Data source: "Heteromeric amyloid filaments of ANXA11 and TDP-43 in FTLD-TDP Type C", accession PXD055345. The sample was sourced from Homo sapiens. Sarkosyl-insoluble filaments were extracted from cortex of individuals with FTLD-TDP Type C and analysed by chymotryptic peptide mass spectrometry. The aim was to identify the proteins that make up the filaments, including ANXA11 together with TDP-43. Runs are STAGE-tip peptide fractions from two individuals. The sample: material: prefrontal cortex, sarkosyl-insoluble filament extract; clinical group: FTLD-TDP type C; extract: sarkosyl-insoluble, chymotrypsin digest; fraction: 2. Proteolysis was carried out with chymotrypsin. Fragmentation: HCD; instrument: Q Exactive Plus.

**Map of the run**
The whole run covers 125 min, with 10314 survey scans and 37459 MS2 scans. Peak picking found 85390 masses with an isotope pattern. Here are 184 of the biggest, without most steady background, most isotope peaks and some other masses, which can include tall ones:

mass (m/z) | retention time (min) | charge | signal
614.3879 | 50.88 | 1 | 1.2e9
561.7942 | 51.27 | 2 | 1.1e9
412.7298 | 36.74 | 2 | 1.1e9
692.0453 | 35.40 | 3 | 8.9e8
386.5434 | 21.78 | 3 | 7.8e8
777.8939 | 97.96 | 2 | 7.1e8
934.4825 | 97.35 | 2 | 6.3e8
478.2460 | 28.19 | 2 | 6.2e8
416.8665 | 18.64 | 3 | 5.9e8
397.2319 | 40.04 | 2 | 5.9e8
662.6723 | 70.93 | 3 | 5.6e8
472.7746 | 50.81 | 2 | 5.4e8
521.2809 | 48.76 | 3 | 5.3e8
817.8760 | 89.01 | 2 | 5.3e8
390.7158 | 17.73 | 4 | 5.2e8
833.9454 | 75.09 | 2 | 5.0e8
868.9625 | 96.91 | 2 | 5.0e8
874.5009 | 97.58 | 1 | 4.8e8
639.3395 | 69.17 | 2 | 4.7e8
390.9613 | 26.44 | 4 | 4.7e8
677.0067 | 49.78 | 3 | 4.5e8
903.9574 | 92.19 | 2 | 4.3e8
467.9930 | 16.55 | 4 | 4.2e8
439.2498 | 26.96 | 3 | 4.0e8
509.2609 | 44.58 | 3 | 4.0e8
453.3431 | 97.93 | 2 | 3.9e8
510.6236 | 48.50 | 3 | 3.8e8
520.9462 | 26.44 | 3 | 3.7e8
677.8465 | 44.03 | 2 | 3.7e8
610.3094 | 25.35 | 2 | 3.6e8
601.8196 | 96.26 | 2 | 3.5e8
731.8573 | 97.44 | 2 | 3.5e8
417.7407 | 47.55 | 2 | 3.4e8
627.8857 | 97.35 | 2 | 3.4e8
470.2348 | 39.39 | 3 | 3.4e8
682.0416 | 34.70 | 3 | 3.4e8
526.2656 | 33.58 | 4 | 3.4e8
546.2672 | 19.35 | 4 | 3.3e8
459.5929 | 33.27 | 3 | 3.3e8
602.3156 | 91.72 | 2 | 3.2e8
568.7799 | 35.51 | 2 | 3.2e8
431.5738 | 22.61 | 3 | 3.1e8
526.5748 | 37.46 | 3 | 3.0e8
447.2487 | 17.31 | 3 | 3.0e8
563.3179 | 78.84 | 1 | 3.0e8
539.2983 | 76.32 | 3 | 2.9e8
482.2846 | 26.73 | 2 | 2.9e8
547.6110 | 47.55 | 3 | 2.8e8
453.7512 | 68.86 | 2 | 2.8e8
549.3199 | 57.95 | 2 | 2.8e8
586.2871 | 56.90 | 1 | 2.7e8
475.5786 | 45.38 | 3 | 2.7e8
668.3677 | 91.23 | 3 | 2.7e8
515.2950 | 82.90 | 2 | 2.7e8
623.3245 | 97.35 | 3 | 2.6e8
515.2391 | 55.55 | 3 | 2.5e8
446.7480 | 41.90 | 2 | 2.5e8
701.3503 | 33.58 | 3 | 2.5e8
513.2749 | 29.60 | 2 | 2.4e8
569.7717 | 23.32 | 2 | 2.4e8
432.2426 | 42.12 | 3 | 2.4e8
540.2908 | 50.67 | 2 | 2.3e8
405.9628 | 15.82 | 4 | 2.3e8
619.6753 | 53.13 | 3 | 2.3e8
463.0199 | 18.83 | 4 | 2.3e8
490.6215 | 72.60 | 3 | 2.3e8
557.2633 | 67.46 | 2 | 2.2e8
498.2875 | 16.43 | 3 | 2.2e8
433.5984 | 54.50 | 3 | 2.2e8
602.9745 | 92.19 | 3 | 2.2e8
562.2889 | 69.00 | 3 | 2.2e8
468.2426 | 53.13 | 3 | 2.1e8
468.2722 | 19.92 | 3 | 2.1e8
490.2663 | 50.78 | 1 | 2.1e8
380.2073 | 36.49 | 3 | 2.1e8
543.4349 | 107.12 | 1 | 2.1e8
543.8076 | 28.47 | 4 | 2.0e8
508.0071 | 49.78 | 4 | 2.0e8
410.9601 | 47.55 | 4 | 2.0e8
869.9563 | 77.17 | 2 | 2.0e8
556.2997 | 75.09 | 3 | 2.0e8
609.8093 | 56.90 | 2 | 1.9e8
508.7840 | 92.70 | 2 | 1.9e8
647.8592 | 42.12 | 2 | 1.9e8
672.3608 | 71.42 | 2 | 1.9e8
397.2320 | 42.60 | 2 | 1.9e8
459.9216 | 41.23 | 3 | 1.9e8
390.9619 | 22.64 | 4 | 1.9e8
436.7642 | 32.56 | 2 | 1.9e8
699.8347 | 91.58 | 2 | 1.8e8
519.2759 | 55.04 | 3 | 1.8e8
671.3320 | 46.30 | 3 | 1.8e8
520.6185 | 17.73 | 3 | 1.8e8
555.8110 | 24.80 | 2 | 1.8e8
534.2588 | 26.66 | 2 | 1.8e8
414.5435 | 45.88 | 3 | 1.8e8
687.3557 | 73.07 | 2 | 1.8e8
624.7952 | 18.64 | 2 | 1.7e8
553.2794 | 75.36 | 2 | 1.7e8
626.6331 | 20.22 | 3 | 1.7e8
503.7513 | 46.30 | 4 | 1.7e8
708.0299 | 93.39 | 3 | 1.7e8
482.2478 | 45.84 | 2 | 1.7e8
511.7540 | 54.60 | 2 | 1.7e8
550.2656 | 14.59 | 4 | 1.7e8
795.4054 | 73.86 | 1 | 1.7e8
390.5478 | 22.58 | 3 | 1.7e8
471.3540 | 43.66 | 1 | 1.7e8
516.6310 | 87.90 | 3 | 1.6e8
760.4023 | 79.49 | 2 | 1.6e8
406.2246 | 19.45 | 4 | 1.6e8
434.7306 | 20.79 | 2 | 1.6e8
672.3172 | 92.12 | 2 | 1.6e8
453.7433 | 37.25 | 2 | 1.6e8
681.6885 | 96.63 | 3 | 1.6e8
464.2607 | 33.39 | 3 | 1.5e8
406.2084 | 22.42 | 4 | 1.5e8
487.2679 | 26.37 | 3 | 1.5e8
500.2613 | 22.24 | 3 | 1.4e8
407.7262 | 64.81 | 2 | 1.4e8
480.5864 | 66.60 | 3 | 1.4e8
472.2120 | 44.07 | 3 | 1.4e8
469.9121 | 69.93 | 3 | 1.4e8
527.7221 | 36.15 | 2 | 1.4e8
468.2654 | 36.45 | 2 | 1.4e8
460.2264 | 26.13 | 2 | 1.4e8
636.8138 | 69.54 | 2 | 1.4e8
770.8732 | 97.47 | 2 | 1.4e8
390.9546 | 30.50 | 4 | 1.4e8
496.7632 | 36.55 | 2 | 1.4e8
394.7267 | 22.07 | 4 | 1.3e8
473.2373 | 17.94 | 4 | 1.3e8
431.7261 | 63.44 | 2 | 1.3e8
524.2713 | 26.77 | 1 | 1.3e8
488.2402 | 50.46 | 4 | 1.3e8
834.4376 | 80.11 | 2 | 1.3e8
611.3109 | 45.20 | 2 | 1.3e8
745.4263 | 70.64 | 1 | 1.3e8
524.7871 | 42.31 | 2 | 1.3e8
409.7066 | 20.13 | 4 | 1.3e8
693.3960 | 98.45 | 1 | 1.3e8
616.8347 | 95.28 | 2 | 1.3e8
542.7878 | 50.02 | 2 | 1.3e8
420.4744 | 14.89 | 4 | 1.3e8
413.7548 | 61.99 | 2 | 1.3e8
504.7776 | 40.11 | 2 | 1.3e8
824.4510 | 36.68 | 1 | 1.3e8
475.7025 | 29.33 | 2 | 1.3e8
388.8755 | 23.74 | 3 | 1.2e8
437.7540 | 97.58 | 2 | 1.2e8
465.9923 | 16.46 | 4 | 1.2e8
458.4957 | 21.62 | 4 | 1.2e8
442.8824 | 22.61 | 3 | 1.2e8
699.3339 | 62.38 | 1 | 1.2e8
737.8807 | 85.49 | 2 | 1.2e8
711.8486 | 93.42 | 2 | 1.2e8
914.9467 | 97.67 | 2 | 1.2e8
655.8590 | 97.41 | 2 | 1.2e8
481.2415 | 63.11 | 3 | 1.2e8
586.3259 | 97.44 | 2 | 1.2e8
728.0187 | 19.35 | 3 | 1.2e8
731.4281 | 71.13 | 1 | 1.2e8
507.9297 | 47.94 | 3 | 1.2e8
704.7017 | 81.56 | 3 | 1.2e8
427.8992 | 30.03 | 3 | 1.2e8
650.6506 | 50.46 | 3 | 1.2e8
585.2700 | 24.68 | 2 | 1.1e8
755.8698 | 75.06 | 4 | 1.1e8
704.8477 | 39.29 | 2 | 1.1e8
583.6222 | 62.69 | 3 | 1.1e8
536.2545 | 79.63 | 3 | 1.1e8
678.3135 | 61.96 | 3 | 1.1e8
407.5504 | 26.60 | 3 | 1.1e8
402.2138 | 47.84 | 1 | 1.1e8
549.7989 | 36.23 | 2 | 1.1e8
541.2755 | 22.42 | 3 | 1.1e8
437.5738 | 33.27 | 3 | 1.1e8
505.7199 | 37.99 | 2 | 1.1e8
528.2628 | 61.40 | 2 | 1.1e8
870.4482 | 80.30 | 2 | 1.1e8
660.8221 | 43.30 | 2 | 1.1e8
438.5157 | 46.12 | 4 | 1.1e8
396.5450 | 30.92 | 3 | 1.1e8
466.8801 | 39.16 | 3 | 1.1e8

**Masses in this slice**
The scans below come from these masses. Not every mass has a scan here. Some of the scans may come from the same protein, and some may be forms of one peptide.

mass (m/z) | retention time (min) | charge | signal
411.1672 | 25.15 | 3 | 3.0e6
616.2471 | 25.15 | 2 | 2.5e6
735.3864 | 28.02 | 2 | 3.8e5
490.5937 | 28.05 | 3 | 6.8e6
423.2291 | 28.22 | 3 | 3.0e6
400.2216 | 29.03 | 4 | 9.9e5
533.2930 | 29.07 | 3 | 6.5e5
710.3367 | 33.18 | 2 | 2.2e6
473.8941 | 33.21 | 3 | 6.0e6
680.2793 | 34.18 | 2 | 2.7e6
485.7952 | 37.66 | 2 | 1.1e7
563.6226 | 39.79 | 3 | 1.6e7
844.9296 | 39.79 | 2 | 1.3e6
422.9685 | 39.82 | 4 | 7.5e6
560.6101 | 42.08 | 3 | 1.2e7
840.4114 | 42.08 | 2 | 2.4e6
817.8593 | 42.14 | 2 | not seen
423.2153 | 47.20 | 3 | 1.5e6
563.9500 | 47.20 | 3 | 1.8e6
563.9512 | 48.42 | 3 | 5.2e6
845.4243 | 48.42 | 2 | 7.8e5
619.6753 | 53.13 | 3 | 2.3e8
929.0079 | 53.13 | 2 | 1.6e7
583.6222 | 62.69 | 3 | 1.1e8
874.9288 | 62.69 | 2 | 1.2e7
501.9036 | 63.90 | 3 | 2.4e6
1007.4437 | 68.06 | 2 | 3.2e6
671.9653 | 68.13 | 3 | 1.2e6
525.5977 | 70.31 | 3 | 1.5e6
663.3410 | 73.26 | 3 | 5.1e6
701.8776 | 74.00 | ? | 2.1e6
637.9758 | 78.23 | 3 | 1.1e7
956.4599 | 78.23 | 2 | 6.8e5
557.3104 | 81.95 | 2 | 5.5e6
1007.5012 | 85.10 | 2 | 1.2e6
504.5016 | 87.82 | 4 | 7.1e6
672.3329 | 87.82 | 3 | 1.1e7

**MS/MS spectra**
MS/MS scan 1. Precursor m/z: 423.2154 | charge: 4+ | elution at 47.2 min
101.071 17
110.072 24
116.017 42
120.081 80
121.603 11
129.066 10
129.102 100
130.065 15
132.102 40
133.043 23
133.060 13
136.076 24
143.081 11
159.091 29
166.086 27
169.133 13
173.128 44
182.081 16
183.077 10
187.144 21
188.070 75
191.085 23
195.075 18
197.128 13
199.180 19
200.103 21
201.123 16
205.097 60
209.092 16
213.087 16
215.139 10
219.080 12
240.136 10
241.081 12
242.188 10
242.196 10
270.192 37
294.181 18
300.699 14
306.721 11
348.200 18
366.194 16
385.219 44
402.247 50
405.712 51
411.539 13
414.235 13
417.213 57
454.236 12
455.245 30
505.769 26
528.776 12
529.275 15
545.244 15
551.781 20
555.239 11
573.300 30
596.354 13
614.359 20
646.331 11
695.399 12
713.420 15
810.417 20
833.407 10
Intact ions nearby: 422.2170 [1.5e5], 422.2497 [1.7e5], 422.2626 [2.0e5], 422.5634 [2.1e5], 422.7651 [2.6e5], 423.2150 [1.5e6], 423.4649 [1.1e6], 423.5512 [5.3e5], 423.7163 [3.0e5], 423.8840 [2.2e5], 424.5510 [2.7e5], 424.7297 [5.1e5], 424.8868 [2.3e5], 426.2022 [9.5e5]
First choice: RLDC(+57.02)AQLKEKN(+0.98)QW - 60%; else RLDC(+57.02)AQLKEKNQ(+0.98)W - 20%
Annotated peaks, taking the likeliest candidate: imm. Q (101.071); imm. C(cam) (133.043); imm. W (159.091); y1 (205.097); a2 (242.196); b2 (270.192); b3 (385.219); y6 2+ (417.213); y8-H2O 2+ (528.776); y8-H2O 2+ isotope (529.275); b4 (545.244); y9 2+ (573.300); y6 (833.407)

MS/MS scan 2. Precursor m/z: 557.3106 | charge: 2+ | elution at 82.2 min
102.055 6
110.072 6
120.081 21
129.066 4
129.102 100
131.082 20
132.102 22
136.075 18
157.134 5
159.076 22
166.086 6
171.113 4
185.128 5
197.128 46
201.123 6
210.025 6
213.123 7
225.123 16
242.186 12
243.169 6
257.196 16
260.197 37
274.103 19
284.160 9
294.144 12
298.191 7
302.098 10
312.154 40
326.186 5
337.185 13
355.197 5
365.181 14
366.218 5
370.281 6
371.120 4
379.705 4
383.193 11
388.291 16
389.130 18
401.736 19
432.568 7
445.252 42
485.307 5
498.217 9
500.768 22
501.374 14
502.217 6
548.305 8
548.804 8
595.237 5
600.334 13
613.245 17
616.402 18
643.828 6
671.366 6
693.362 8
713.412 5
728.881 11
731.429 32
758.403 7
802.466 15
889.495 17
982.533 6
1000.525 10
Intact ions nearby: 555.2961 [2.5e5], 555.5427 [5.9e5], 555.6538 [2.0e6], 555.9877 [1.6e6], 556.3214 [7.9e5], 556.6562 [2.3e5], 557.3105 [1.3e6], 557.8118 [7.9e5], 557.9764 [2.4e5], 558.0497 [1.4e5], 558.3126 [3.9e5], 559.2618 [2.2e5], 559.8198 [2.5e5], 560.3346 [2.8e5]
First choice: (-17.03)-QLSADDLKKL - 99%
Annotated peaks: int(SA-CO) (131.082); y1 (132.102); int(SA) (159.076); a2 (197.128); int(LS) (201.123); b2 (225.123); y2-H2O (242.186); y2-NH3 (243.169); int(KK) (257.196); y2 (260.197); int(SAD) (274.103); a3 (284.160); b3-H2O (294.144); int(ADD) (302.098); b3 (312.154); a4 (355.197); b4-H2O (365.181); y6 2+ (366.218); y3-H2O (370.281); b4 (383.193); y3 (388.291); int(SADD) (389.130); y7 2+ (401.736); y8 2+ (445.252); int(DLKK) (485.307); b5 (498.217); y4 (501.374); parent-H2O 2+ (548.305); parent-H2O 2+ isotope (548.804); b6-H2O (595.237); b6 (613.245); y5 (616.402); y6-H2O (713.412); y6 (731.429); y7 (802.466); y8 (889.495)

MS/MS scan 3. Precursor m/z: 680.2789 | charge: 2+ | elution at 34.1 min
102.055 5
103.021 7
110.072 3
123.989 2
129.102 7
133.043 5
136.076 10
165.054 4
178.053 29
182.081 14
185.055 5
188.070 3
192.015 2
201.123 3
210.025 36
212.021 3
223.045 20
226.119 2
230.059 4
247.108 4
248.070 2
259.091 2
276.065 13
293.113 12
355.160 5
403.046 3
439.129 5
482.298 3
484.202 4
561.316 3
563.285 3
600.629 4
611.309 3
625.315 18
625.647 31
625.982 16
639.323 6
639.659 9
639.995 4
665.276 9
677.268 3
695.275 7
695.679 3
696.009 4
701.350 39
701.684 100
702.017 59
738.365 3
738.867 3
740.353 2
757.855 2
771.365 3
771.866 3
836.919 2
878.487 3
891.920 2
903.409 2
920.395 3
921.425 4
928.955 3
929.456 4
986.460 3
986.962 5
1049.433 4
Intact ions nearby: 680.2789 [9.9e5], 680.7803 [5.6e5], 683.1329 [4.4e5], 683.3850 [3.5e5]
First choice: C(+57.02)DYGKAPGAEEY - 99%
Annotated peaks: imm. E (102.055); a1 (133.043); imm. Y (136.076); y1 (182.081); a2 (248.070); b2 (276.065); y2-H2O (293.113); b3 (439.129); y6 (665.276); b6-H2O (677.268); b6 (695.275); y9-H2O (903.409); b9 (920.395); y9 (921.425); b10 (1049.433)

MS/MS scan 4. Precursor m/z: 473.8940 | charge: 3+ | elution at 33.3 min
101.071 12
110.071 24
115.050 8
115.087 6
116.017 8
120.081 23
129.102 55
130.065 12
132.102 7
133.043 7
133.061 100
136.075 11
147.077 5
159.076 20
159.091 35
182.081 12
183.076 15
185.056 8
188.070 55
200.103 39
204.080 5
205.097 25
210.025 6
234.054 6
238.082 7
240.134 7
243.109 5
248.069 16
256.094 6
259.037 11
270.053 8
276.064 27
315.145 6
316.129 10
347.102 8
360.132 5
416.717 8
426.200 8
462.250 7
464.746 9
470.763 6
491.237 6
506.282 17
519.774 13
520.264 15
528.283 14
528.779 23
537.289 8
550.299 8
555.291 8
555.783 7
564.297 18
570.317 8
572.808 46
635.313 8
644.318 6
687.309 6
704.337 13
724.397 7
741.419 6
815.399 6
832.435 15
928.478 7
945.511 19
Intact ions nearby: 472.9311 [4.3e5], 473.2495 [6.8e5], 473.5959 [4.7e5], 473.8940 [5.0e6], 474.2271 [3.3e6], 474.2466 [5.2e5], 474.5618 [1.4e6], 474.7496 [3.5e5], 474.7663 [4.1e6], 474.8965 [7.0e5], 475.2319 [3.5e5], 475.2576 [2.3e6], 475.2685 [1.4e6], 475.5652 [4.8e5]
First choice: DC(+57.02)AQLKEKNQW - 99%
Annotated peaks: imm. Q (101.071); imm. C(cam) (133.043); imm. W (159.091); y1 (205.097); a2 (248.069); b2 (276.064); y2-H2O (315.145); y2-NH3 (316.129); b3 (347.102); int(C(+57.02)AQ) (360.132); y6 2+ (416.717); y7-NH3 2+ (464.746); y8-H2O 2+ (528.283); y8-NH3 2+ (528.779); y8 2+ (537.289); y9-NH3 2+ (564.297); y9 2+ (572.808); y10-NH3 2+ (644.318); y5-NH3 (687.309); y5 (704.337); y6-NH3 (815.399); y6 (832.435); y7-NH3 (928.478); y7 (945.511)

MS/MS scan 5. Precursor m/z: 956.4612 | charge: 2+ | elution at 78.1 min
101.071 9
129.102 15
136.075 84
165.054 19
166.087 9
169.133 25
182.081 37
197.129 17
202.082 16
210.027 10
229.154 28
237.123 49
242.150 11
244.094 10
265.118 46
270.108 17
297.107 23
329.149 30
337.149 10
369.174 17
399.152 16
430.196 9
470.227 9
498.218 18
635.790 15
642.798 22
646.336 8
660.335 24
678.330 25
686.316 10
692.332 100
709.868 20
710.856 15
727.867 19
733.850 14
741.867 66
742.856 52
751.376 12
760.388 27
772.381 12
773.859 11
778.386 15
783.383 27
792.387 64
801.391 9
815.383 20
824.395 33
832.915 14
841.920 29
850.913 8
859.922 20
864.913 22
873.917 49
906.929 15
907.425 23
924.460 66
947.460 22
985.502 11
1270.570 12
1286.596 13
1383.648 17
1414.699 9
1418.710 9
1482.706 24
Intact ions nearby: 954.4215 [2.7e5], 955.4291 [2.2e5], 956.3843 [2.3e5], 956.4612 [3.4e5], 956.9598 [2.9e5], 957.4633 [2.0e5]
First choice: VPGDEPREKM(+15.99)DLVTYF - 99%
Annotated peaks: imm. Y (136.075); y1 (166.087); a2 (169.133); b2 (197.129); int(TY-CO) (237.123); int(TY) (265.118); int(PGD) (270.108); y2 (329.149); b4 (369.174); int(PGDE) (399.152); y3 (430.196); a5 (470.227); b5 (498.218); b11 2+ (635.790); b12 2+ (692.332); b13 2+ (741.867); b7 (751.376); y12 2+ (772.381); b14-H2O 2+ (783.383); b14 2+ (792.387); b15-H2O 2+ (864.913); b15 2+ (873.917); y15 2+ (906.929); y15 2+ isotope (907.425); parent-CH4SO 2+ (924.460); parent-H2O 2+ (947.460); b11 (1270.570); b12 (1383.648); y11 (1414.699); b13 (1482.706)

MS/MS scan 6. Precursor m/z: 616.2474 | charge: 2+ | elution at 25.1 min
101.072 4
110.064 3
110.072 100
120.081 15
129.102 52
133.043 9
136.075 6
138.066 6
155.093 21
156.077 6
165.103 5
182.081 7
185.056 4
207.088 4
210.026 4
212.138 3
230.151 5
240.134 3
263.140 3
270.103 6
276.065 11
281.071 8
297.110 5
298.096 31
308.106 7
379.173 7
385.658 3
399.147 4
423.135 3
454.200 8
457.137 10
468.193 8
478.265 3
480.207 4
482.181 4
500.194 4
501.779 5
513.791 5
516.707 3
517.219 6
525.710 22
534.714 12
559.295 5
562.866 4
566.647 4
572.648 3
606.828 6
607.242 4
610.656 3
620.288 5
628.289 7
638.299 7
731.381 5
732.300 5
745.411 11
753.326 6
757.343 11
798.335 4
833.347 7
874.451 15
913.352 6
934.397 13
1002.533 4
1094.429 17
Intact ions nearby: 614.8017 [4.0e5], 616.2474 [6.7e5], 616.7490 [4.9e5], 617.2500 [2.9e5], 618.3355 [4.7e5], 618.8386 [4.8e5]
First choice: HC(+57.02)TTKFC(+57.02)DY - 99%
Annotated peaks: imm. H (110.072); imm. F (120.081); imm. C(cam) (133.043); imm. Y (136.075); y1 (182.081); int(TK-H2O) (212.138); int(TK) (230.151); a2 (270.103); int(C(+57.02)D) (276.065); y2 (297.110); b2 (298.096); int(FC(+57.02)) (308.106); b6-H2O 2+ (379.173); b3 (399.147); int(FC(+57.02)D) (423.135); y3 (457.137); b7 2+ (468.193); int(TTKF) (478.265); b4-H2O (482.181); b4 (500.194); b8-H2O 2+ (516.707); b8 2+ (525.710); parent-H2O 2+ (607.242); b5 (628.289); y5 (732.300); b6-H2O (757.343); y6 (833.347); y7 (934.397); y8 (1094.429)

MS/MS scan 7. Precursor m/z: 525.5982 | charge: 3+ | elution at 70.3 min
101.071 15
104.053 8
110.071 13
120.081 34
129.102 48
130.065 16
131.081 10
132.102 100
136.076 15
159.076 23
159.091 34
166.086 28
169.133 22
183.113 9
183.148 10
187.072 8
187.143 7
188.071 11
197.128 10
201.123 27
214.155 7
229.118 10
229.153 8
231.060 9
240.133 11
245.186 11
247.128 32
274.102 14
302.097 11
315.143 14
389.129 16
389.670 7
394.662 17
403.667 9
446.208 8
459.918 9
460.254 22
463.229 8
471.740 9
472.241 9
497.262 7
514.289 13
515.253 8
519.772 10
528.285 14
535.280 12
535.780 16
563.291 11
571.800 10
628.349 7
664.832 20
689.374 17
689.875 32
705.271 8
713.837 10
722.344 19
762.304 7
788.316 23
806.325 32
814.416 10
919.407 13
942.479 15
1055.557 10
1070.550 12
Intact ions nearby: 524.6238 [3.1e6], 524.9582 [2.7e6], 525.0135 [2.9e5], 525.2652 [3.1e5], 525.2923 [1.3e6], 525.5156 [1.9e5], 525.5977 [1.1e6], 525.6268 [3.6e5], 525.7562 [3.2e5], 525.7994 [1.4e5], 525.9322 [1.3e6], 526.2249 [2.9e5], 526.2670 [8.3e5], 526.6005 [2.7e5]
First choice: KEKNQWQLSADDL - 99%
Annotated peaks: imm. Q (101.071); y1 (132.102); imm. W (159.091); y2-H2O (229.118); b2-H2O (240.133); y2 (247.128); int(SAD) (274.102); int(ADD) (302.097); int(SADD) (389.129); b7-NH3 2+ (463.229); b7 2+ (471.740); b7 2+ isotope (472.241); b8-NH3 2+ (519.772); b8 2+ (528.285); b9-NH3 2+ (563.291); b9 2+ (571.800); b11 2+ (664.832); b12-NH3 2+ (713.837); b12 2+ (722.344); b6 (814.416); b7 (942.479); b8 (1055.557)

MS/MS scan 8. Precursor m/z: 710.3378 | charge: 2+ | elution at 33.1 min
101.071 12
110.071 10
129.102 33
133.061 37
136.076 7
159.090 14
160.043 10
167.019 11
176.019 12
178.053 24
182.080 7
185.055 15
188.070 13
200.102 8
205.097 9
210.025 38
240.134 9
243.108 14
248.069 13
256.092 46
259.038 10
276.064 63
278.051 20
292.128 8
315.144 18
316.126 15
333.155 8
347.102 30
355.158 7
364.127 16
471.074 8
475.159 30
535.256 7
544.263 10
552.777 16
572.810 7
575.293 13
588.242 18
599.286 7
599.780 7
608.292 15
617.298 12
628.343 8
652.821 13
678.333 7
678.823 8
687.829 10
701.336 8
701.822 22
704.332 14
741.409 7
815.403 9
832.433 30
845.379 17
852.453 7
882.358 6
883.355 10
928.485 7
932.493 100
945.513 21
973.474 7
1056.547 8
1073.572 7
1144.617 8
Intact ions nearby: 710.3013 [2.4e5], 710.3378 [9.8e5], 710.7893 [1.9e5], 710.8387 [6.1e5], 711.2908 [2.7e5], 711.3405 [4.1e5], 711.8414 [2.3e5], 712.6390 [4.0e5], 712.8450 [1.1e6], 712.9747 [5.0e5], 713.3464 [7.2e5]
The same neutral mass as scan 4, at another charge and at about the same time. Shared peaks include that scan's b2, b3, y1, y5, y6, y7 and y9 2+.
First choice: DC(+57.02)AQLKEKNQW - 99%
Annotated peaks: imm. Q (101.071); imm. W (159.090); int(AQ) (200.102); y1 (205.097); int(NQ) (243.108); a2 (248.069); b2 (276.064); y2-H2O (315.144); y2-NH3 (316.126); y2 (333.155); b3 (347.102); b4 (475.159); b9-H2O 2+ (535.256); b9 2+ (544.263); y9 2+ (572.810); y4 (575.293); b5 (588.242); b10-H2O 2+ (599.286); b10-NH3 2+ (599.780); b10 2+ (608.292); y10 2+ (652.821); parent-H2O 2+ (701.336); parent-NH3 2+ (701.822); y5 (704.332); y6-NH3 (815.403); y6 (832.433); b7 (845.379); y7-NH3 (928.485); y7 (945.513); b8 (973.474); y8-NH3 (1056.547); y8 (1073.572); y9 (1144.617)

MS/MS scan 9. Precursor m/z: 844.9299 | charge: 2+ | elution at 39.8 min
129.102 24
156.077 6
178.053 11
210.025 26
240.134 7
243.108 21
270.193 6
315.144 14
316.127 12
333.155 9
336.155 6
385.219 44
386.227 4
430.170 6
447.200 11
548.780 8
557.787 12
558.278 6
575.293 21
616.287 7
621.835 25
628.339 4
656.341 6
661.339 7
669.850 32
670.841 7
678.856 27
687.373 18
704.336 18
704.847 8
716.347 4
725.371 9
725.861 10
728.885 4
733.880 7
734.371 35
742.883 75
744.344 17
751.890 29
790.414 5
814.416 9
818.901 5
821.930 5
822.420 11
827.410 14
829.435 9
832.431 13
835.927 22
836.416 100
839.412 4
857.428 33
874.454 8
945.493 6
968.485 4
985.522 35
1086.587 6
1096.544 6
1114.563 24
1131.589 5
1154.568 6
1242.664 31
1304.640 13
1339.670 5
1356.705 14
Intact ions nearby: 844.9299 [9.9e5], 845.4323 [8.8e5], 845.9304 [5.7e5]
Relative to scan 8, the neutral mass is about 269.18 Da heavier. The peaks in common include scan 8's y2, y4, y5 and y6. Moved by the same mass: that scan's b3 to 616.287 (b5 here), b4 to 744.344 (b6 here), b5 to 857.428 (b7 here), b7 to 1114.563 (b9 here), b8 to 1242.664 (b10 here).
First choice: RLDC(+57.02)AQLKEKNQW - 99%
Annotated peaks: int(NQ) (243.108); b2 (270.193); y2-H2O (315.144); y2-NH3 (316.127); y2 (333.155); b3 (385.219); y3-NH3 (430.170); y3 (447.200); b9-H2O 2+ (548.780); b9 2+ (557.787); y4 (575.293); b5 (616.287); b10 2+ (621.835); b11-H2O 2+ (669.850); b11 2+ (678.856); y5 (704.336); a6 (716.347); b12-H2O 2+ (733.880); b12-NH3 2+ (734.371); b12 2+ (742.883); b6 (744.344); y6-H2O (814.416); a7 (829.435); y6 (832.431); parent-H2O 2+ (835.927); parent-NH3 2+ (836.416); b7-H2O (839.412); b7 (857.428); b8 (985.522); b9 (1114.563); b10 (1242.664); y10 (1304.640); b11-NH3 (1339.670); b11 (1356.705)

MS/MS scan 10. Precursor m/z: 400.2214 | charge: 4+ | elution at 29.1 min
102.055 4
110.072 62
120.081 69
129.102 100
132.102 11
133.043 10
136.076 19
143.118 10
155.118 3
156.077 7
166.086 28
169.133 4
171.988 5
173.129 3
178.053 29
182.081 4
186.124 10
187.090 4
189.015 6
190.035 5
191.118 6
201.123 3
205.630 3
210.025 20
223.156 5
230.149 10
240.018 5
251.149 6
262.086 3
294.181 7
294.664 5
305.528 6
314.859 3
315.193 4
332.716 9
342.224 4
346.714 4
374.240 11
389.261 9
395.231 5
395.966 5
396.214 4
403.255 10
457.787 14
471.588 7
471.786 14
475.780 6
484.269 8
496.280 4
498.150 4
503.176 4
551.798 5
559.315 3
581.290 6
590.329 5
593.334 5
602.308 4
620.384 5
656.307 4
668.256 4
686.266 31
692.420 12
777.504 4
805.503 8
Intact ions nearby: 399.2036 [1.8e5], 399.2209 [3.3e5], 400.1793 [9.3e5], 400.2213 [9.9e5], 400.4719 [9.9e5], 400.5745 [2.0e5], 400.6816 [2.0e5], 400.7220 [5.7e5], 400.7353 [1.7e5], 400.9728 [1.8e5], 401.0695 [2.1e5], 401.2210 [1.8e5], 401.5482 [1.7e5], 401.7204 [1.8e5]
First choice: GKRPPGVLHC(+57.02)TTKF - 99%
Annotated peaks: imm. H (110.072); imm. F (120.081); imm. C(cam) (133.043); y1 (166.086); b2 (186.124); y2 (294.181); b9 3+ (314.859); b9 3+ isotope (315.193); b3 (342.224); b7 2+ (346.714); y3 (395.231); parent-NH3 4+ (395.966); parent-NH3 4+ isotope (396.214); b8 2+ (403.255); y12 3+ (471.588); b9 2+ (471.786); y4 (496.280); b10 2+ (551.798); y5 (656.307); b7 (692.420); a8 (777.504); b8 (805.503)

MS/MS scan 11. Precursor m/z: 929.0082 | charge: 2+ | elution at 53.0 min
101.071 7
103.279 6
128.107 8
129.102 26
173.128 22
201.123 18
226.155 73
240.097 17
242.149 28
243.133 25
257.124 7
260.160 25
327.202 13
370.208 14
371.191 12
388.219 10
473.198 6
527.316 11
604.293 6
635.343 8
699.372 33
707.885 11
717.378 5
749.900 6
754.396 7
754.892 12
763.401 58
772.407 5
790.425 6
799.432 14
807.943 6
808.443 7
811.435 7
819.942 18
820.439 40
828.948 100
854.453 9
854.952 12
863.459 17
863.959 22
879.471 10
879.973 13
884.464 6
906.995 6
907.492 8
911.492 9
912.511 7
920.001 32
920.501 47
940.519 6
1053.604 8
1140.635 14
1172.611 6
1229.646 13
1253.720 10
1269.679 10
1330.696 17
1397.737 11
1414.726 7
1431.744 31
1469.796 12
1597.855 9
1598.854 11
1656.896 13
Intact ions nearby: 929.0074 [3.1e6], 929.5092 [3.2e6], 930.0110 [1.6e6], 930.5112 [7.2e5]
First choice: VTPKTTGARVELSEQQL - 99%
Annotated peaks: imm. Q (101.071); a2 (173.128); b2 (201.123); int(PK) (226.155); y2-H2O (242.149); y2-NH3 (243.133); int(QQ) (257.124); y2 (260.160); int(TPK) (327.202); y3-H2O (370.208); y3-NH3 (371.191); y3 (388.219); int(SEQQ) (473.198); b5 (527.316); y5 (604.293); y6-H2O (699.372); y6 (717.378); b15-H2O 2+ (790.425); b15 2+ (799.432); y15-H2O 2+ (819.942); y15-NH3 2+ (820.439); y15 2+ (828.948); b16-H2O 2+ (854.453); b16-NH3 2+ (854.952); b16 2+ (863.459); b16 2+ isotope (863.959); y16 2+ (879.471); y16 2+ isotope (879.973); parent-H2O 2+ (920.001); parent-NH3 2+ (920.501); b11 (1140.635); y11 (1229.646); b12 (1253.720); y12 (1330.696); y13-NH3 (1414.726); y13 (1431.744); b14 (1469.796); b15 (1597.855); b15 isotope (1598.854); y15 (1656.896)

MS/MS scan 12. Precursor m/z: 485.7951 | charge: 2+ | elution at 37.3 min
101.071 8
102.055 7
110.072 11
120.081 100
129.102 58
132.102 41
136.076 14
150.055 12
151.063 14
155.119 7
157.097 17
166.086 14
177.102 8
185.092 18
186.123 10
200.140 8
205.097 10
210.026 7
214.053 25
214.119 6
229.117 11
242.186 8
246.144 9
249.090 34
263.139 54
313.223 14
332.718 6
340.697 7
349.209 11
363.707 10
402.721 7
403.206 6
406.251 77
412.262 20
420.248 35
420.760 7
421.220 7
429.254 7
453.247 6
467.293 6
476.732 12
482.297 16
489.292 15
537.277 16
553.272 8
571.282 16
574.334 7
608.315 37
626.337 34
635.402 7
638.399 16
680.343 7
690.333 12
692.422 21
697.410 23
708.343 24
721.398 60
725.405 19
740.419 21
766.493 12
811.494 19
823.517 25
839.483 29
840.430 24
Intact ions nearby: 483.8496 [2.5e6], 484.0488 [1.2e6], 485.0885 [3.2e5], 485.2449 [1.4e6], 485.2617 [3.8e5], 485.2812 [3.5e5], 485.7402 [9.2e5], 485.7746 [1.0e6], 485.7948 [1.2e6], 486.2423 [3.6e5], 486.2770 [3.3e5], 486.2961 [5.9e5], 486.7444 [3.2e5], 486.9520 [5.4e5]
First choice: FGKRPPGVL - 99%
Annotated peaks: imm. F (120.081); y1 (132.102); a2 (177.102); b2 (205.097); y8 2+ (412.262); b8 2+ (420.248); y5 (482.297); b4 (489.292); y6 (638.399); b7 (740.419); y7 (766.493); a8 (811.494); y8 (823.517); b8 (839.483)

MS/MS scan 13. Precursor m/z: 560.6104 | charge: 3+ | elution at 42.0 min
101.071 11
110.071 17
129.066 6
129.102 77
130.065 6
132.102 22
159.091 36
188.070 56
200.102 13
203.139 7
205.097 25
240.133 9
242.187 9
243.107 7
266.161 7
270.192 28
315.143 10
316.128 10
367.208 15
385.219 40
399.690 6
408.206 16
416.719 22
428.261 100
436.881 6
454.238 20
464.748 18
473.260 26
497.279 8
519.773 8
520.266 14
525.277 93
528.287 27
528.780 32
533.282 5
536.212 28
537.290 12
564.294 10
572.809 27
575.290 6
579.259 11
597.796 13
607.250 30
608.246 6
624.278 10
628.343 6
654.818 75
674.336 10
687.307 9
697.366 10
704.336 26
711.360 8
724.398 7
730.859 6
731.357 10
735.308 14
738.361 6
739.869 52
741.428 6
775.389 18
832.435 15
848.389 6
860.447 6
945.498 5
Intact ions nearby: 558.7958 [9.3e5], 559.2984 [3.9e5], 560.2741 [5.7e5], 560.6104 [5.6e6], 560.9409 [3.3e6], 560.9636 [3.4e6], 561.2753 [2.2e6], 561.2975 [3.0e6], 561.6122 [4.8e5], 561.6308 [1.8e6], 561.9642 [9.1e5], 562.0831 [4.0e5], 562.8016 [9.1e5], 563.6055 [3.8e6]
Compared with scan 9, the neutral mass is about 9.04 Da lighter. Recurring here: scan 9's b2, b3, y4, y5 and y6. Shifted by that mass, divided by the ion's charge: scan 9's b5 to 607.250, b6 to 735.308, b7 to 848.389, b11 2+ to 674.336, b12 2+ to 738.361.
First choice: RLDC(+47.98)AQLKEKNQW - 90%
Annotated peaks: imm. Q (101.071); imm. W (159.091); y1 (205.097); b2 (270.192); y2-H2O (315.143); y2-NH3 (316.128); b3-H2O (367.208); b3 (385.219); y6-NH3 2+ (408.206); y6 2+ (416.719); y7-NH3 2+ (464.748); y7 2+ (473.260); y8-H2O 2+ (528.287); y8-NH3 2+ (528.780); b4 (536.212); y8 2+ (537.290); y9-NH3 2+ (564.294); y9 2+ (572.809); y4 (575.290); b5 (607.250); b11 2+ (674.336); y5-NH3 (687.307); y5 (704.336); b6 (735.308); b12 2+ (738.361); y6 (832.435); b7 (848.389)

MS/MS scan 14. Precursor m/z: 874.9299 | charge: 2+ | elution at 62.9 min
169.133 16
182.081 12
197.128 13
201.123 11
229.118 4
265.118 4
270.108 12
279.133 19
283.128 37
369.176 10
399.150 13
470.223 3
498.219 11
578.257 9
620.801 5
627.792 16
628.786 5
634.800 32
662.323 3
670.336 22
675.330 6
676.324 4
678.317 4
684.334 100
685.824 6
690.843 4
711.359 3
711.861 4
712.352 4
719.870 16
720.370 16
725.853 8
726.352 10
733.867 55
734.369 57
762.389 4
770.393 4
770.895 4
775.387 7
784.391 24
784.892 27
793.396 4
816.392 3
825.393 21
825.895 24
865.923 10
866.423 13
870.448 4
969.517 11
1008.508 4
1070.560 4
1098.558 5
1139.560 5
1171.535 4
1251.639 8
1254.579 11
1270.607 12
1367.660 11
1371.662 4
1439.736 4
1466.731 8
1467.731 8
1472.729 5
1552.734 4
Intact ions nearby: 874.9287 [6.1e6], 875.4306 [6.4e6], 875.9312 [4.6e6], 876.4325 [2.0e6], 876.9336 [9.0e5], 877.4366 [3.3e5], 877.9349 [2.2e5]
Relative to scan 5, the neutral mass is about 163.06 Da lighter. Shared peaks include that scan's b2, b4 and b5. Shifted by that mass, divided by the ion's charge: that scan's y11 to 1251.639 (y10 here), y12 2+ to 690.843 (y11 2+ here), y15 2+ to 825.393 (y14 2+ here).
First choice: VPGDEPREKMDLVTY - 99%
Annotated peaks: a2 (169.133); y1 (182.081); b2 (197.128); int(VT) (201.123); int(DL) (229.118); y2-H2O (265.118); int(PGD) (270.108); y2 (283.128); b4 (369.176); int(PGDE) (399.150); a5 (470.223); b5 (498.219); b11 2+ (627.792); b12-H2O 2+ (675.330); b12 2+ (684.334); y11 2+ (690.843); b13 2+ (733.867); b13 2+ isotope (734.369); b14-H2O 2+ (775.387); b14 2+ (784.391); b14 2+ isotope (784.892); y14-H2O 2+ (816.392); y14 2+ (825.393); y14 2+ isotope (825.895); parent-H2O 2+ (865.923); parent-NH3 2+ (866.423); b9 (1008.508); b10 (1139.560); y10 (1251.639); b11 (1254.579); b12 (1367.660); b13 (1466.731); b13 isotope (1467.731); y13 (1552.734)

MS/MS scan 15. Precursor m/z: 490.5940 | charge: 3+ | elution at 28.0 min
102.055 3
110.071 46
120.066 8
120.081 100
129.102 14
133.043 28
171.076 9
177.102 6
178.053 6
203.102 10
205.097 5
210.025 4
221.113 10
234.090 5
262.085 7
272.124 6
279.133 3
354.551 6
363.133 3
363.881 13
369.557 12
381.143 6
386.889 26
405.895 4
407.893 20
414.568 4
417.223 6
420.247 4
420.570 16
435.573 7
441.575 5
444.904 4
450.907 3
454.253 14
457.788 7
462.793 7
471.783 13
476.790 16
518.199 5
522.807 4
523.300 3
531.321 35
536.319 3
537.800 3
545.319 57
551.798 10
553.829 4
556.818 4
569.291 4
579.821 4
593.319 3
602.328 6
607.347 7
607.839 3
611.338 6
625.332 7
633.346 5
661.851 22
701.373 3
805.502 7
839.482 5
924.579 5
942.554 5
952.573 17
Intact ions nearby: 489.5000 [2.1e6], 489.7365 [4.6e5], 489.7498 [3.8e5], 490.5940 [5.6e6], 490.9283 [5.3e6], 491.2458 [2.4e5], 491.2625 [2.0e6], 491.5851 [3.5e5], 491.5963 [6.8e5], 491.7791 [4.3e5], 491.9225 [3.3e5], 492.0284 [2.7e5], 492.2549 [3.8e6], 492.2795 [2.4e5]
Relative to scan 12, this peptide measures about 499.18 Da heavier. Shared peaks include that scan's b2, b8 and b8 2+. Shifted by that mass, divided by the ion's charge: scan 12's y8 2+ to 661.851 (y12 2+ here).
First choice: FGKRPPGVLHC(+57.02)TT - 99%
Annotated peaks: y1-H2O (102.055); imm. H (110.071); y1 (120.066); imm. F (120.081); imm. C(cam) (133.043); a2 (177.102); y2-H2O (203.102); b2 (205.097); y2 (221.113); int(C(+57.02)T-CO) (234.090); int(C(+57.02)T) (262.085); y3-H2O (363.133); y3 (381.143); b8 2+ (420.247); b9 2+ (476.790); y4 (518.199); b10 2+ (545.319); y10 2+ (569.291); b11 2+ (625.332); y11 2+ (633.346); y12 2+ (661.851); b8 (839.482); a9 (924.579); b9 (952.573)

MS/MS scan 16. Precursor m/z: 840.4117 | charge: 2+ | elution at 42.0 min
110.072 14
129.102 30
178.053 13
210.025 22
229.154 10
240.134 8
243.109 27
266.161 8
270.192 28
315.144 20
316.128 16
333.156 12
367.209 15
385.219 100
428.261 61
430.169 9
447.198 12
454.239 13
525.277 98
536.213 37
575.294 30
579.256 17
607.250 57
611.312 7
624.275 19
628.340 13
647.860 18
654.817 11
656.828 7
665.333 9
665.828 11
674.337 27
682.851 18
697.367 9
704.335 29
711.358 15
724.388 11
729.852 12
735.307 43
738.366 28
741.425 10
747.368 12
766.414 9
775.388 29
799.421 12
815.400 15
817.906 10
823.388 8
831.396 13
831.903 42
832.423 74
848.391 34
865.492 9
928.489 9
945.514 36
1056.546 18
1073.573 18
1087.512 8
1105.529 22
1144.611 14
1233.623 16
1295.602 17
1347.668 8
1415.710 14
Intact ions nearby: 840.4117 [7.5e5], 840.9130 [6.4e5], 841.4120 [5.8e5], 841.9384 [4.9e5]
The same neutral mass as scan 13, at another charge and at about the same time. Recurring here: scan 13's b5, b6, b7, b11 2+, b12 2+, y4, y5 and y6.
First choice: RLDC(+47.98)AQLKEKNQW - 90%
Annotated peaks: int(NQ) (243.109); b2 (270.192); y2-H2O (315.144); y2-NH3 (316.128); y2 (333.156); b3-H2O (367.209); b3 (385.219); y3-NH3 (430.169); y3 (447.198); b4 (536.213); y4 (575.294); a5 (579.256); b5 (607.250); b11-H2O 2+ (665.333); b11-NH3 2+ (665.828); b11 2+ (674.337); y5 (704.335); b12-NH3 2+ (729.852); b6 (735.307); b12 2+ (738.366); y6-NH3 (815.400); parent-NH3 2+ (831.903); y6 (832.423); b7 (848.391); y7-NH3 (928.489); y7 (945.514); y8-NH3 (1056.546); y8 (1073.573); b9-H2O (1087.512); b9 (1105.529); y9 (1144.611); b10 (1233.623); y10 (1295.602); b11 (1347.668)

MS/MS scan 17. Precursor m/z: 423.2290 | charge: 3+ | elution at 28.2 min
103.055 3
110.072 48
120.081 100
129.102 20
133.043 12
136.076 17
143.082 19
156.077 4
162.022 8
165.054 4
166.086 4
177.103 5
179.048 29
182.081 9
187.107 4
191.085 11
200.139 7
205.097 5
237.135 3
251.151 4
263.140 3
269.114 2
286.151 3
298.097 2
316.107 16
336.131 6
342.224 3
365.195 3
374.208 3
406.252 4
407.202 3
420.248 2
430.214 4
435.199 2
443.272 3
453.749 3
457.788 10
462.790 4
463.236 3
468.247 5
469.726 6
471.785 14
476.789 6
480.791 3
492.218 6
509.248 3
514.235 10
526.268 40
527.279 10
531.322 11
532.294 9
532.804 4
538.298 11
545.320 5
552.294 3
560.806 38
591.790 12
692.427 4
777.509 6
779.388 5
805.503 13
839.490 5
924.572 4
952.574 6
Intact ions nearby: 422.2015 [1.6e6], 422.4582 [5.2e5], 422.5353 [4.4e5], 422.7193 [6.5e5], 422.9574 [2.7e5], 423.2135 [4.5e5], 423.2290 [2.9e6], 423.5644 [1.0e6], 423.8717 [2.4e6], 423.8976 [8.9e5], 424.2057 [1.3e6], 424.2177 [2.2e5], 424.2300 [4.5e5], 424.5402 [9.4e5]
Compared with scan 15, the neutral mass is about 202.10 Da lighter. The peaks in common include scan 15's b2, b8, b8 2+, b9, b9 2+ and b10 2+. Moved by the same mass, divided by the ion's charge: that scan's y3 to 179.048 (y1 here), y4 to 316.107 (y2 here), y10 2+ to 468.247 (y8 2+ here), y11 2+ to 532.294 (y9 2+ here), y12 2+ to 560.806 (y10 2+ here).
First choice: FGKRPPGVLHC(+57.02) - 99%
Annotated peaks: imm. H (110.072); imm. F (120.081); imm. C(cam) (133.043); a2 (177.103); y1 (179.048); b2 (205.097); int(LH) (251.151); y2-H2O (298.097); y2 (316.107); int(GKR) (342.224); y10 3+ (374.208); b8 2+ (420.248); y8 2+ (468.247); b9 2+ (476.789); y9 2+ (532.294); b10 2+ (545.320); y10-NH3 2+ (552.294); y10 2+ (560.806); y7 (779.388); b8 (839.490); a9 (924.572); b9 (952.574)

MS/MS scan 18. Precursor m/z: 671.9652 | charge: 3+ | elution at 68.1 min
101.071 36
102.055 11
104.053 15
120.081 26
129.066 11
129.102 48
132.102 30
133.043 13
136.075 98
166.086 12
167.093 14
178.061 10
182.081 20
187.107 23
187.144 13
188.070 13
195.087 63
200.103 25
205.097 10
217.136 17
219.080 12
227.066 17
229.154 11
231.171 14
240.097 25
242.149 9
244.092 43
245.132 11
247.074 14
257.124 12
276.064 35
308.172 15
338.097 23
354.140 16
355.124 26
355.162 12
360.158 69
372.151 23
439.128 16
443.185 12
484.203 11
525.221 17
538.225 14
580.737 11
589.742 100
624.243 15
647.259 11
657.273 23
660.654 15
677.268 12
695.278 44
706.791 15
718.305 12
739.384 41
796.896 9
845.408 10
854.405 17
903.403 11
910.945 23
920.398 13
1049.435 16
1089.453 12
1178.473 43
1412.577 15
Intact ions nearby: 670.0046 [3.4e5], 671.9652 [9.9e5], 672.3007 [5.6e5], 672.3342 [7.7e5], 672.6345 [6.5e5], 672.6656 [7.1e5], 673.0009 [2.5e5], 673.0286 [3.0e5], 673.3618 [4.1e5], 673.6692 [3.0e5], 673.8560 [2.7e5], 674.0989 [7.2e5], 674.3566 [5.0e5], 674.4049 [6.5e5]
Compared with scan 3, this peptide measures about 654.33 Da heavier. The peaks in common include that scan's b2, b3, b6, b9 and b10.
First choice: C(+57.02)DYGKAPGAEEYAQQDVL - 99%
Annotated peaks: imm. Q (101.071); imm. E (102.055); y1 (132.102); a1 (133.043); imm. Y (136.075); y2 (231.171); b2 (276.064); int(PGAE) (355.162); int(QQD) (372.151); b3 (439.128); int(AQQD) (443.185); int(PGAEE) (484.203); b10 2+ (525.221); b11-H2O 2+ (580.737); b11 2+ (589.742); b5 (624.243); b6-H2O (677.268); b6 (695.278); b13 2+ (706.791); b9 (920.398); b10 (1049.435); b11 (1178.473); b13 (1412.577)

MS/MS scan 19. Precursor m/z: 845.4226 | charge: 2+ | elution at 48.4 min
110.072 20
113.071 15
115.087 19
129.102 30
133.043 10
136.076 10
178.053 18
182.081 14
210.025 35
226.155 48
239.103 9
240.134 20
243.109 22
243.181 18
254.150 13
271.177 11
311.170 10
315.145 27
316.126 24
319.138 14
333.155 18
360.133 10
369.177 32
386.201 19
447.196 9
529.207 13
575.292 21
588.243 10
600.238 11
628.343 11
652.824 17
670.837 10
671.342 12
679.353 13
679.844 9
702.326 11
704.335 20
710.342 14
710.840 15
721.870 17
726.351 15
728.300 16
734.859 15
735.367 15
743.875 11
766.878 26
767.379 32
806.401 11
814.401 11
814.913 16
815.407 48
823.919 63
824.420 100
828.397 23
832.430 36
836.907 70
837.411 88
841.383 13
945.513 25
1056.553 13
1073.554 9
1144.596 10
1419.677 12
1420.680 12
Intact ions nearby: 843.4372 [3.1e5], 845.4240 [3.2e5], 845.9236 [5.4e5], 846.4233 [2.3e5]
Against scan 9, the neutral mass is about 0.99 Da heavier. Shared peaks include that scan's y2, y3, y4, y5 and y6. Shifted by that mass, divided by the ion's charge: scan 9's b2 to 271.177, b3 to 386.201, b11 2+ to 679.353.
First choice: R(+0.98)LDC(+57.02)AQLKEKNQW - 90%
Annotated peaks: imm. C(cam) (133.043); int(NQ) (243.109); a2 (243.181); b2-NH3 (254.150); b2 (271.177); y2-H2O (315.145); y2-NH3 (316.126); y2 (333.155); int(C(+57.02)AQ) (360.133); b3-NH3 (369.177); b3 (386.201); y3 (447.196); b4-NH3 (529.207); y4 (575.292); b5-NH3 (600.238); y10 2+ (652.824); b11-NH3 2+ (670.837); b11-NH3 2+ isotope (671.342); b11 2+ (679.353); y5 (704.335); y11 2+ (710.342); y11 2+ isotope (710.840); b6-NH3 (728.300); b12-NH3 2+ (734.859); y12 2+ (766.878); y12 2+ isotope (767.379); y6-NH3 (815.407); y6 (832.430); parent-NH3 2+ (836.907); parent-NH3 2+ isotope (837.411); b7-NH3 (841.383); y7 (945.513); y8-NH3 (1056.553); y8 (1073.554); y9 (1144.596); y11 (1419.677); y11 isotope (1420.680)

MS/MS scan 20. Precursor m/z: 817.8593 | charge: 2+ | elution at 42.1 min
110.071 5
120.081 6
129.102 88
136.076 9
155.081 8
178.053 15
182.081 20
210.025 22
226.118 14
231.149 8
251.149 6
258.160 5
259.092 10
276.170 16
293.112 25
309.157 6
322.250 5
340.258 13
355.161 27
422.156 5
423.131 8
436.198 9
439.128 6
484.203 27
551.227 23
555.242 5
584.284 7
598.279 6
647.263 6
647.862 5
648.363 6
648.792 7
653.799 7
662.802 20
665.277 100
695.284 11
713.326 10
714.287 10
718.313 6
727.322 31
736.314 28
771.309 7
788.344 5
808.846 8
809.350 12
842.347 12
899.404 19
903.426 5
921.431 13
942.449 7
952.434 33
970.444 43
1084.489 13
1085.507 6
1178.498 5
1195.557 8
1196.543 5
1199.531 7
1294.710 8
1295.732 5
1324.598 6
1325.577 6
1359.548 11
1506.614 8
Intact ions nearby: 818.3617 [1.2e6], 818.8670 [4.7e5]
Compared with scan 3, this peptide measures about 275.16 Da heavier. Recurring here: that scan's y1, y6 and y9. Moved by the same mass: that scan's b2 to 551.227 (b4 here), b3 to 714.287 (b5 here), b6 to 970.444 (b8 here), b9 to 1195.557 (b11 here), b10 to 1324.598 (b12 here).
First choice: KFC(+57.02)DYGKAPGAEEY - 99%
Annotated peaks: imm. F (120.081); imm. Y (136.076); int(PG) (155.081); y1 (182.081); int(APG) (226.118); b2-H2O (258.160); int(EE) (259.092); b2 (276.170); y2-H2O (293.112); int(PGAE) (355.161); y3-H2O (422.156); int(FC(+57.02)D) (423.131); b3 (436.198); int(C(+57.02)DY) (439.128); int(PGAEE) (484.203); b4 (551.227); b11 2+ (598.279); y6-H2O (647.263); b12-H2O 2+ (653.799); b12 2+ (662.802); y6 (665.277); b5 (714.287); b13 2+ (727.322); y7 (736.314); b6 (771.309); parent-H2O 2+ (808.846); parent-NH3 2+ (809.350); b7 (899.404); y9-H2O (903.426); y9 (921.431); a8 (942.449); b8-H2O (952.434); b8 (970.444); y10 (1084.489); b11 (1195.557); y11 (1199.531); b12 (1324.598); y12 (1359.548); y13 (1506.614)

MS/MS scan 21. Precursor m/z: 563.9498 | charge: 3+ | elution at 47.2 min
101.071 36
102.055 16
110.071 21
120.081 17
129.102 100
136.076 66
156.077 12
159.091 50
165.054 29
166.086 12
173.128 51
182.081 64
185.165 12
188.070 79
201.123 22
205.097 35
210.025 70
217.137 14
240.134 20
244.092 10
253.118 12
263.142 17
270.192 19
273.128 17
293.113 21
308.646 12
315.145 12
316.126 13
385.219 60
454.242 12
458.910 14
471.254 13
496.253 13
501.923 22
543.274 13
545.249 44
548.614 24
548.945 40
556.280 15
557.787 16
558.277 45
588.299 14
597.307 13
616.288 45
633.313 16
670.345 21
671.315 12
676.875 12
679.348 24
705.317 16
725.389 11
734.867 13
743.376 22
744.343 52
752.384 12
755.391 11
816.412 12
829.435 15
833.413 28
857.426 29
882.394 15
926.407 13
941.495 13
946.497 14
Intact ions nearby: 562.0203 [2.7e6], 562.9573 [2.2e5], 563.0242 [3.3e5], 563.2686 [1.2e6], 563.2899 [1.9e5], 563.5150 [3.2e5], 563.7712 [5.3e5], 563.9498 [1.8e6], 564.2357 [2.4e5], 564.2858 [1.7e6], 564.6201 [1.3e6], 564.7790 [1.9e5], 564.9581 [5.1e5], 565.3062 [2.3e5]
Compared with scan 9, the neutral mass is about 0.98 Da heavier. Shared peaks include that scan's b2, b3, b5, b6, b7 and b9 2+. Moved by the same mass, divided by the ion's charge: scan 9's b11 2+ to 679.348, b12 2+ to 743.376, y5 to 705.317, y6 to 833.413.
First choice: RLDC(+57.02)AQLKEKN(+0.98)QW - 95%
Annotated peaks: imm. Q (101.071); imm. E (102.055); imm. W (159.091); y1 (205.097); b2 (270.192); b4 2+ (273.128); b5 2+ (308.646); y2-H2O (315.145); y2-NH3 (316.126); b3 (385.219); b4 (545.249); b9 2+ (557.787); parent-NH3 3+ (558.277); b5 (616.288); b11-H2O 2+ (670.345); b11 2+ (679.348); y5 (705.317); b12-NH3 2+ (734.867); b12 2+ (743.376); b6 (744.343); a7 (829.435); y6 (833.413); b7 (857.426); y7 (946.497)

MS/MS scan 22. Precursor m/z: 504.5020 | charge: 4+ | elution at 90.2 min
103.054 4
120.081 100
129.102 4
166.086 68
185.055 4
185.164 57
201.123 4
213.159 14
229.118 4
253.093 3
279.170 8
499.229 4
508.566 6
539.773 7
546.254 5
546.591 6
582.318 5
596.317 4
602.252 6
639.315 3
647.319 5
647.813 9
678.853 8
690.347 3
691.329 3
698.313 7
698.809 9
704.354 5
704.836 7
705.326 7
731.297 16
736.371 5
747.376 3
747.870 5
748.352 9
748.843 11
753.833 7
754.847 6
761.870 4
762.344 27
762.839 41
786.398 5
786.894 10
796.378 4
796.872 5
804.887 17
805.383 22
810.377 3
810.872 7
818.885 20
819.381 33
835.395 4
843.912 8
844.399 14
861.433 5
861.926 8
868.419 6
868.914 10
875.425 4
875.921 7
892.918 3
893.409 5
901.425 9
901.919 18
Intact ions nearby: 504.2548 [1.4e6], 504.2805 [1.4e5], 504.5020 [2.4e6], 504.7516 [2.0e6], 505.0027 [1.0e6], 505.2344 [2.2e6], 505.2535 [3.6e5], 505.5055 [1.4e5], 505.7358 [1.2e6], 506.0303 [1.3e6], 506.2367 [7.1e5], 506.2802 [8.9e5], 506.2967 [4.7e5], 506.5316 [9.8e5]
First choice: VLDDTN(+0.98)HERERLEQLF - 95%
Annotated peaks: imm. F (120.081); y1 (166.086); a2 (185.164); int(LD-CO) (201.123); b2 (213.159); int(LD) (229.118); int(N(+0.98)H) (253.093); y2 (279.170); y15 3+ (639.315); y10 2+ (678.853); y11 2+ (736.371); y12 2+ (786.894); b13-NH3 2+ (796.378); b13 2+ (804.887); b13 2+ isotope (805.383); y13-H2O 2+ (835.395); y13 2+ (844.399); b14 2+ (868.914); y14-H2O 2+ (892.918); y14-NH3 2+ (893.409); y14 2+ (901.919)

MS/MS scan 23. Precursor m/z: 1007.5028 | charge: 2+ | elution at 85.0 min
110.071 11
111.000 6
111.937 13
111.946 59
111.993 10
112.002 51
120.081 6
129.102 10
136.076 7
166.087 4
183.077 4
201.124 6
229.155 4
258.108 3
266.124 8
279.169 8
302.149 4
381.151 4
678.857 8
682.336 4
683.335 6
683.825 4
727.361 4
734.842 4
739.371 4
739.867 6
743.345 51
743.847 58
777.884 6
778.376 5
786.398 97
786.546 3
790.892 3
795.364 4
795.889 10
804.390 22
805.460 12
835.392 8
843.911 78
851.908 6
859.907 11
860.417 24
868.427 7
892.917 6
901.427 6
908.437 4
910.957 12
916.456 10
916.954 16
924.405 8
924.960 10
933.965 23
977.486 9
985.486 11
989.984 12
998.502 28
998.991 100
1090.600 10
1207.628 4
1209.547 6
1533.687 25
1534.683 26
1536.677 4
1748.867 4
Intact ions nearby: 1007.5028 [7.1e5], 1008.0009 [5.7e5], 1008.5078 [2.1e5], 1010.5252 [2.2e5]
Against scan 22, the neutral mass is about 0.99 Da lighter. Shared peaks include scan 22's y1, y2 and y10 2+. Shifted by that mass, divided by the ion's charge: scan 22's b13 2+ to 804.390, b14 2+ to 868.427, y12 2+ to 786.398, y13 2+ to 843.911, y14 2+ to 901.427.
First choice: VLDDTNHERERLEQLF - 99%
Annotated peaks: imm. H (110.071); imm. F (120.081); y1 (166.087); int(EQ) (258.108); y2 (279.169); int(NHE) (381.151); y10 2+ (678.857); b11 2+ (683.335); y11-NH3 2+ (727.361); b12 2+ (739.867); y12-NH3 2+ (777.884); y12 2+ (786.398); b7 (795.364); b13-NH3 2+ (795.889); b13 2+ (804.390); y6 (805.460); y13-NH3 2+ (835.392); y13 2+ (843.911); b14-NH3 2+ (859.907); b14 2+ (868.427); y14-NH3 2+ (892.917); y14 2+ (901.427); b15-NH3 2+ (916.456); b15-NH3 2+ isotope (916.954); b8 (924.405); b15 2+ (924.960); parent-H2O 2+ (998.502); parent-NH3 2+ (998.991); y8 (1090.600); b10 (1209.547)

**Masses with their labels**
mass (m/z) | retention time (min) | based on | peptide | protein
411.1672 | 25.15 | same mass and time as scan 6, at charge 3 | HC(+57.02)TTKFC(+57.02)DY | CNP
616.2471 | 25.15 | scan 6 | HC(+57.02)TTKFC(+57.02)DY | CNP
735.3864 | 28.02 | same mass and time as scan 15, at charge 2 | FGKRPPGVLHC(+57.02)TT | CNP
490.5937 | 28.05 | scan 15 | FGKRPPGVLHC(+57.02)TT | CNP
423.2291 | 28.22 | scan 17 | FGKRPPGVLHC(+57.02) | CNP
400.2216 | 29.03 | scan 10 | GKRPPGVLHC(+57.02)TTKF | CNP
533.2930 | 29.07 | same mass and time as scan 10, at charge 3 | GKRPPGVLHC(+57.02)TTKF | CNP
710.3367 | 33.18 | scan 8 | DC(+57.02)AQLKEKNQW | CNP
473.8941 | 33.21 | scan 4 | DC(+57.02)AQLKEKNQW | CNP
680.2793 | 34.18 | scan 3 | C(+57.02)DYGKAPGAEEY | CNP
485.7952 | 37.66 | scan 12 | FGKRPPGVL | CNP
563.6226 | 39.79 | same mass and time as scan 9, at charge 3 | RLDC(+57.02)AQLKEKNQW | CNP
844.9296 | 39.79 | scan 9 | RLDC(+57.02)AQLKEKNQW | CNP
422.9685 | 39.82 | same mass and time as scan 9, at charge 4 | RLDC(+57.02)AQLKEKNQW | CNP
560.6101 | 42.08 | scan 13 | RLDC(+47.98)AQLKEKNQW | CNP
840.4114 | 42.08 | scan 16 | RLDC(+47.98)AQLKEKNQW | CNP
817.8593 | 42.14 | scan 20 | KFC(+57.02)DYGKAPGAEEY | CNP
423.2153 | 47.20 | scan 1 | RLDC(+57.02)AQLKEKN(+0.98)QW (uncertain) | CNP, if the peptide is right
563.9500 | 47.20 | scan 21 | RLDC(+57.02)AQLKEKN(+0.98)QW | CNP
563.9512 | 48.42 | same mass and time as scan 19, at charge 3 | R(+0.98)LDC(+57.02)AQLKEKNQW | CNP
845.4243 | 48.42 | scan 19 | R(+0.98)LDC(+57.02)AQLKEKNQW | CNP
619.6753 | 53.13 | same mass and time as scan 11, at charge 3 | VTPKTTGARVELSEQQL | CNP
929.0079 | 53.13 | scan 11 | VTPKTTGARVELSEQQL | CNP
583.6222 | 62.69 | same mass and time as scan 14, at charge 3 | VPGDEPREKMDLVTY | CNP
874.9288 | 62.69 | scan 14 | VPGDEPREKMDLVTY | CNP
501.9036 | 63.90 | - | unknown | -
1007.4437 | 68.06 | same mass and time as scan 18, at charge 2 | C(+57.02)DYGKAPGAEEYAQQDVL | CNP
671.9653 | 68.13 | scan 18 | C(+57.02)DYGKAPGAEEYAQQDVL | CNP
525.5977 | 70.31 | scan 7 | KEKNQWQLSADDL | CNP
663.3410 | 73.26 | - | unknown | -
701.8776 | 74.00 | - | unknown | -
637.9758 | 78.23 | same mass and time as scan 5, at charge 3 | VPGDEPREKM(+15.99)DLVTYF | CNP
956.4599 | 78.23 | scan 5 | VPGDEPREKM(+15.99)DLVTYF | CNP
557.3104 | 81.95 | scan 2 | (-17.03)-QLSADDLKKL | CNP
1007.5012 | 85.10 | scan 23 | VLDDTNHERERLEQLF | CNP
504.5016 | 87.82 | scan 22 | VLDDTN(+0.98)HERERLEQLF | CNP
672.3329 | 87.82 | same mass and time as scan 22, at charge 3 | VLDDTN(+0.98)HERERLEQLF | CNP

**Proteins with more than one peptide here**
- Scans 2, 3, 4, 5, 6, 7, 8, 9, 10, 11, 12, 13, 14, 15, 16, 17, 18, 19, 20, 21, 22 and 23: 16 peptides of 2',3'-cyclic-nucleotide 3'-phosphodiesterase (CNP, P09543). These scans cover residues 120-135, 155-177, 227-274 and 291-307 of its 421 residues. Scan 1 may belong here too.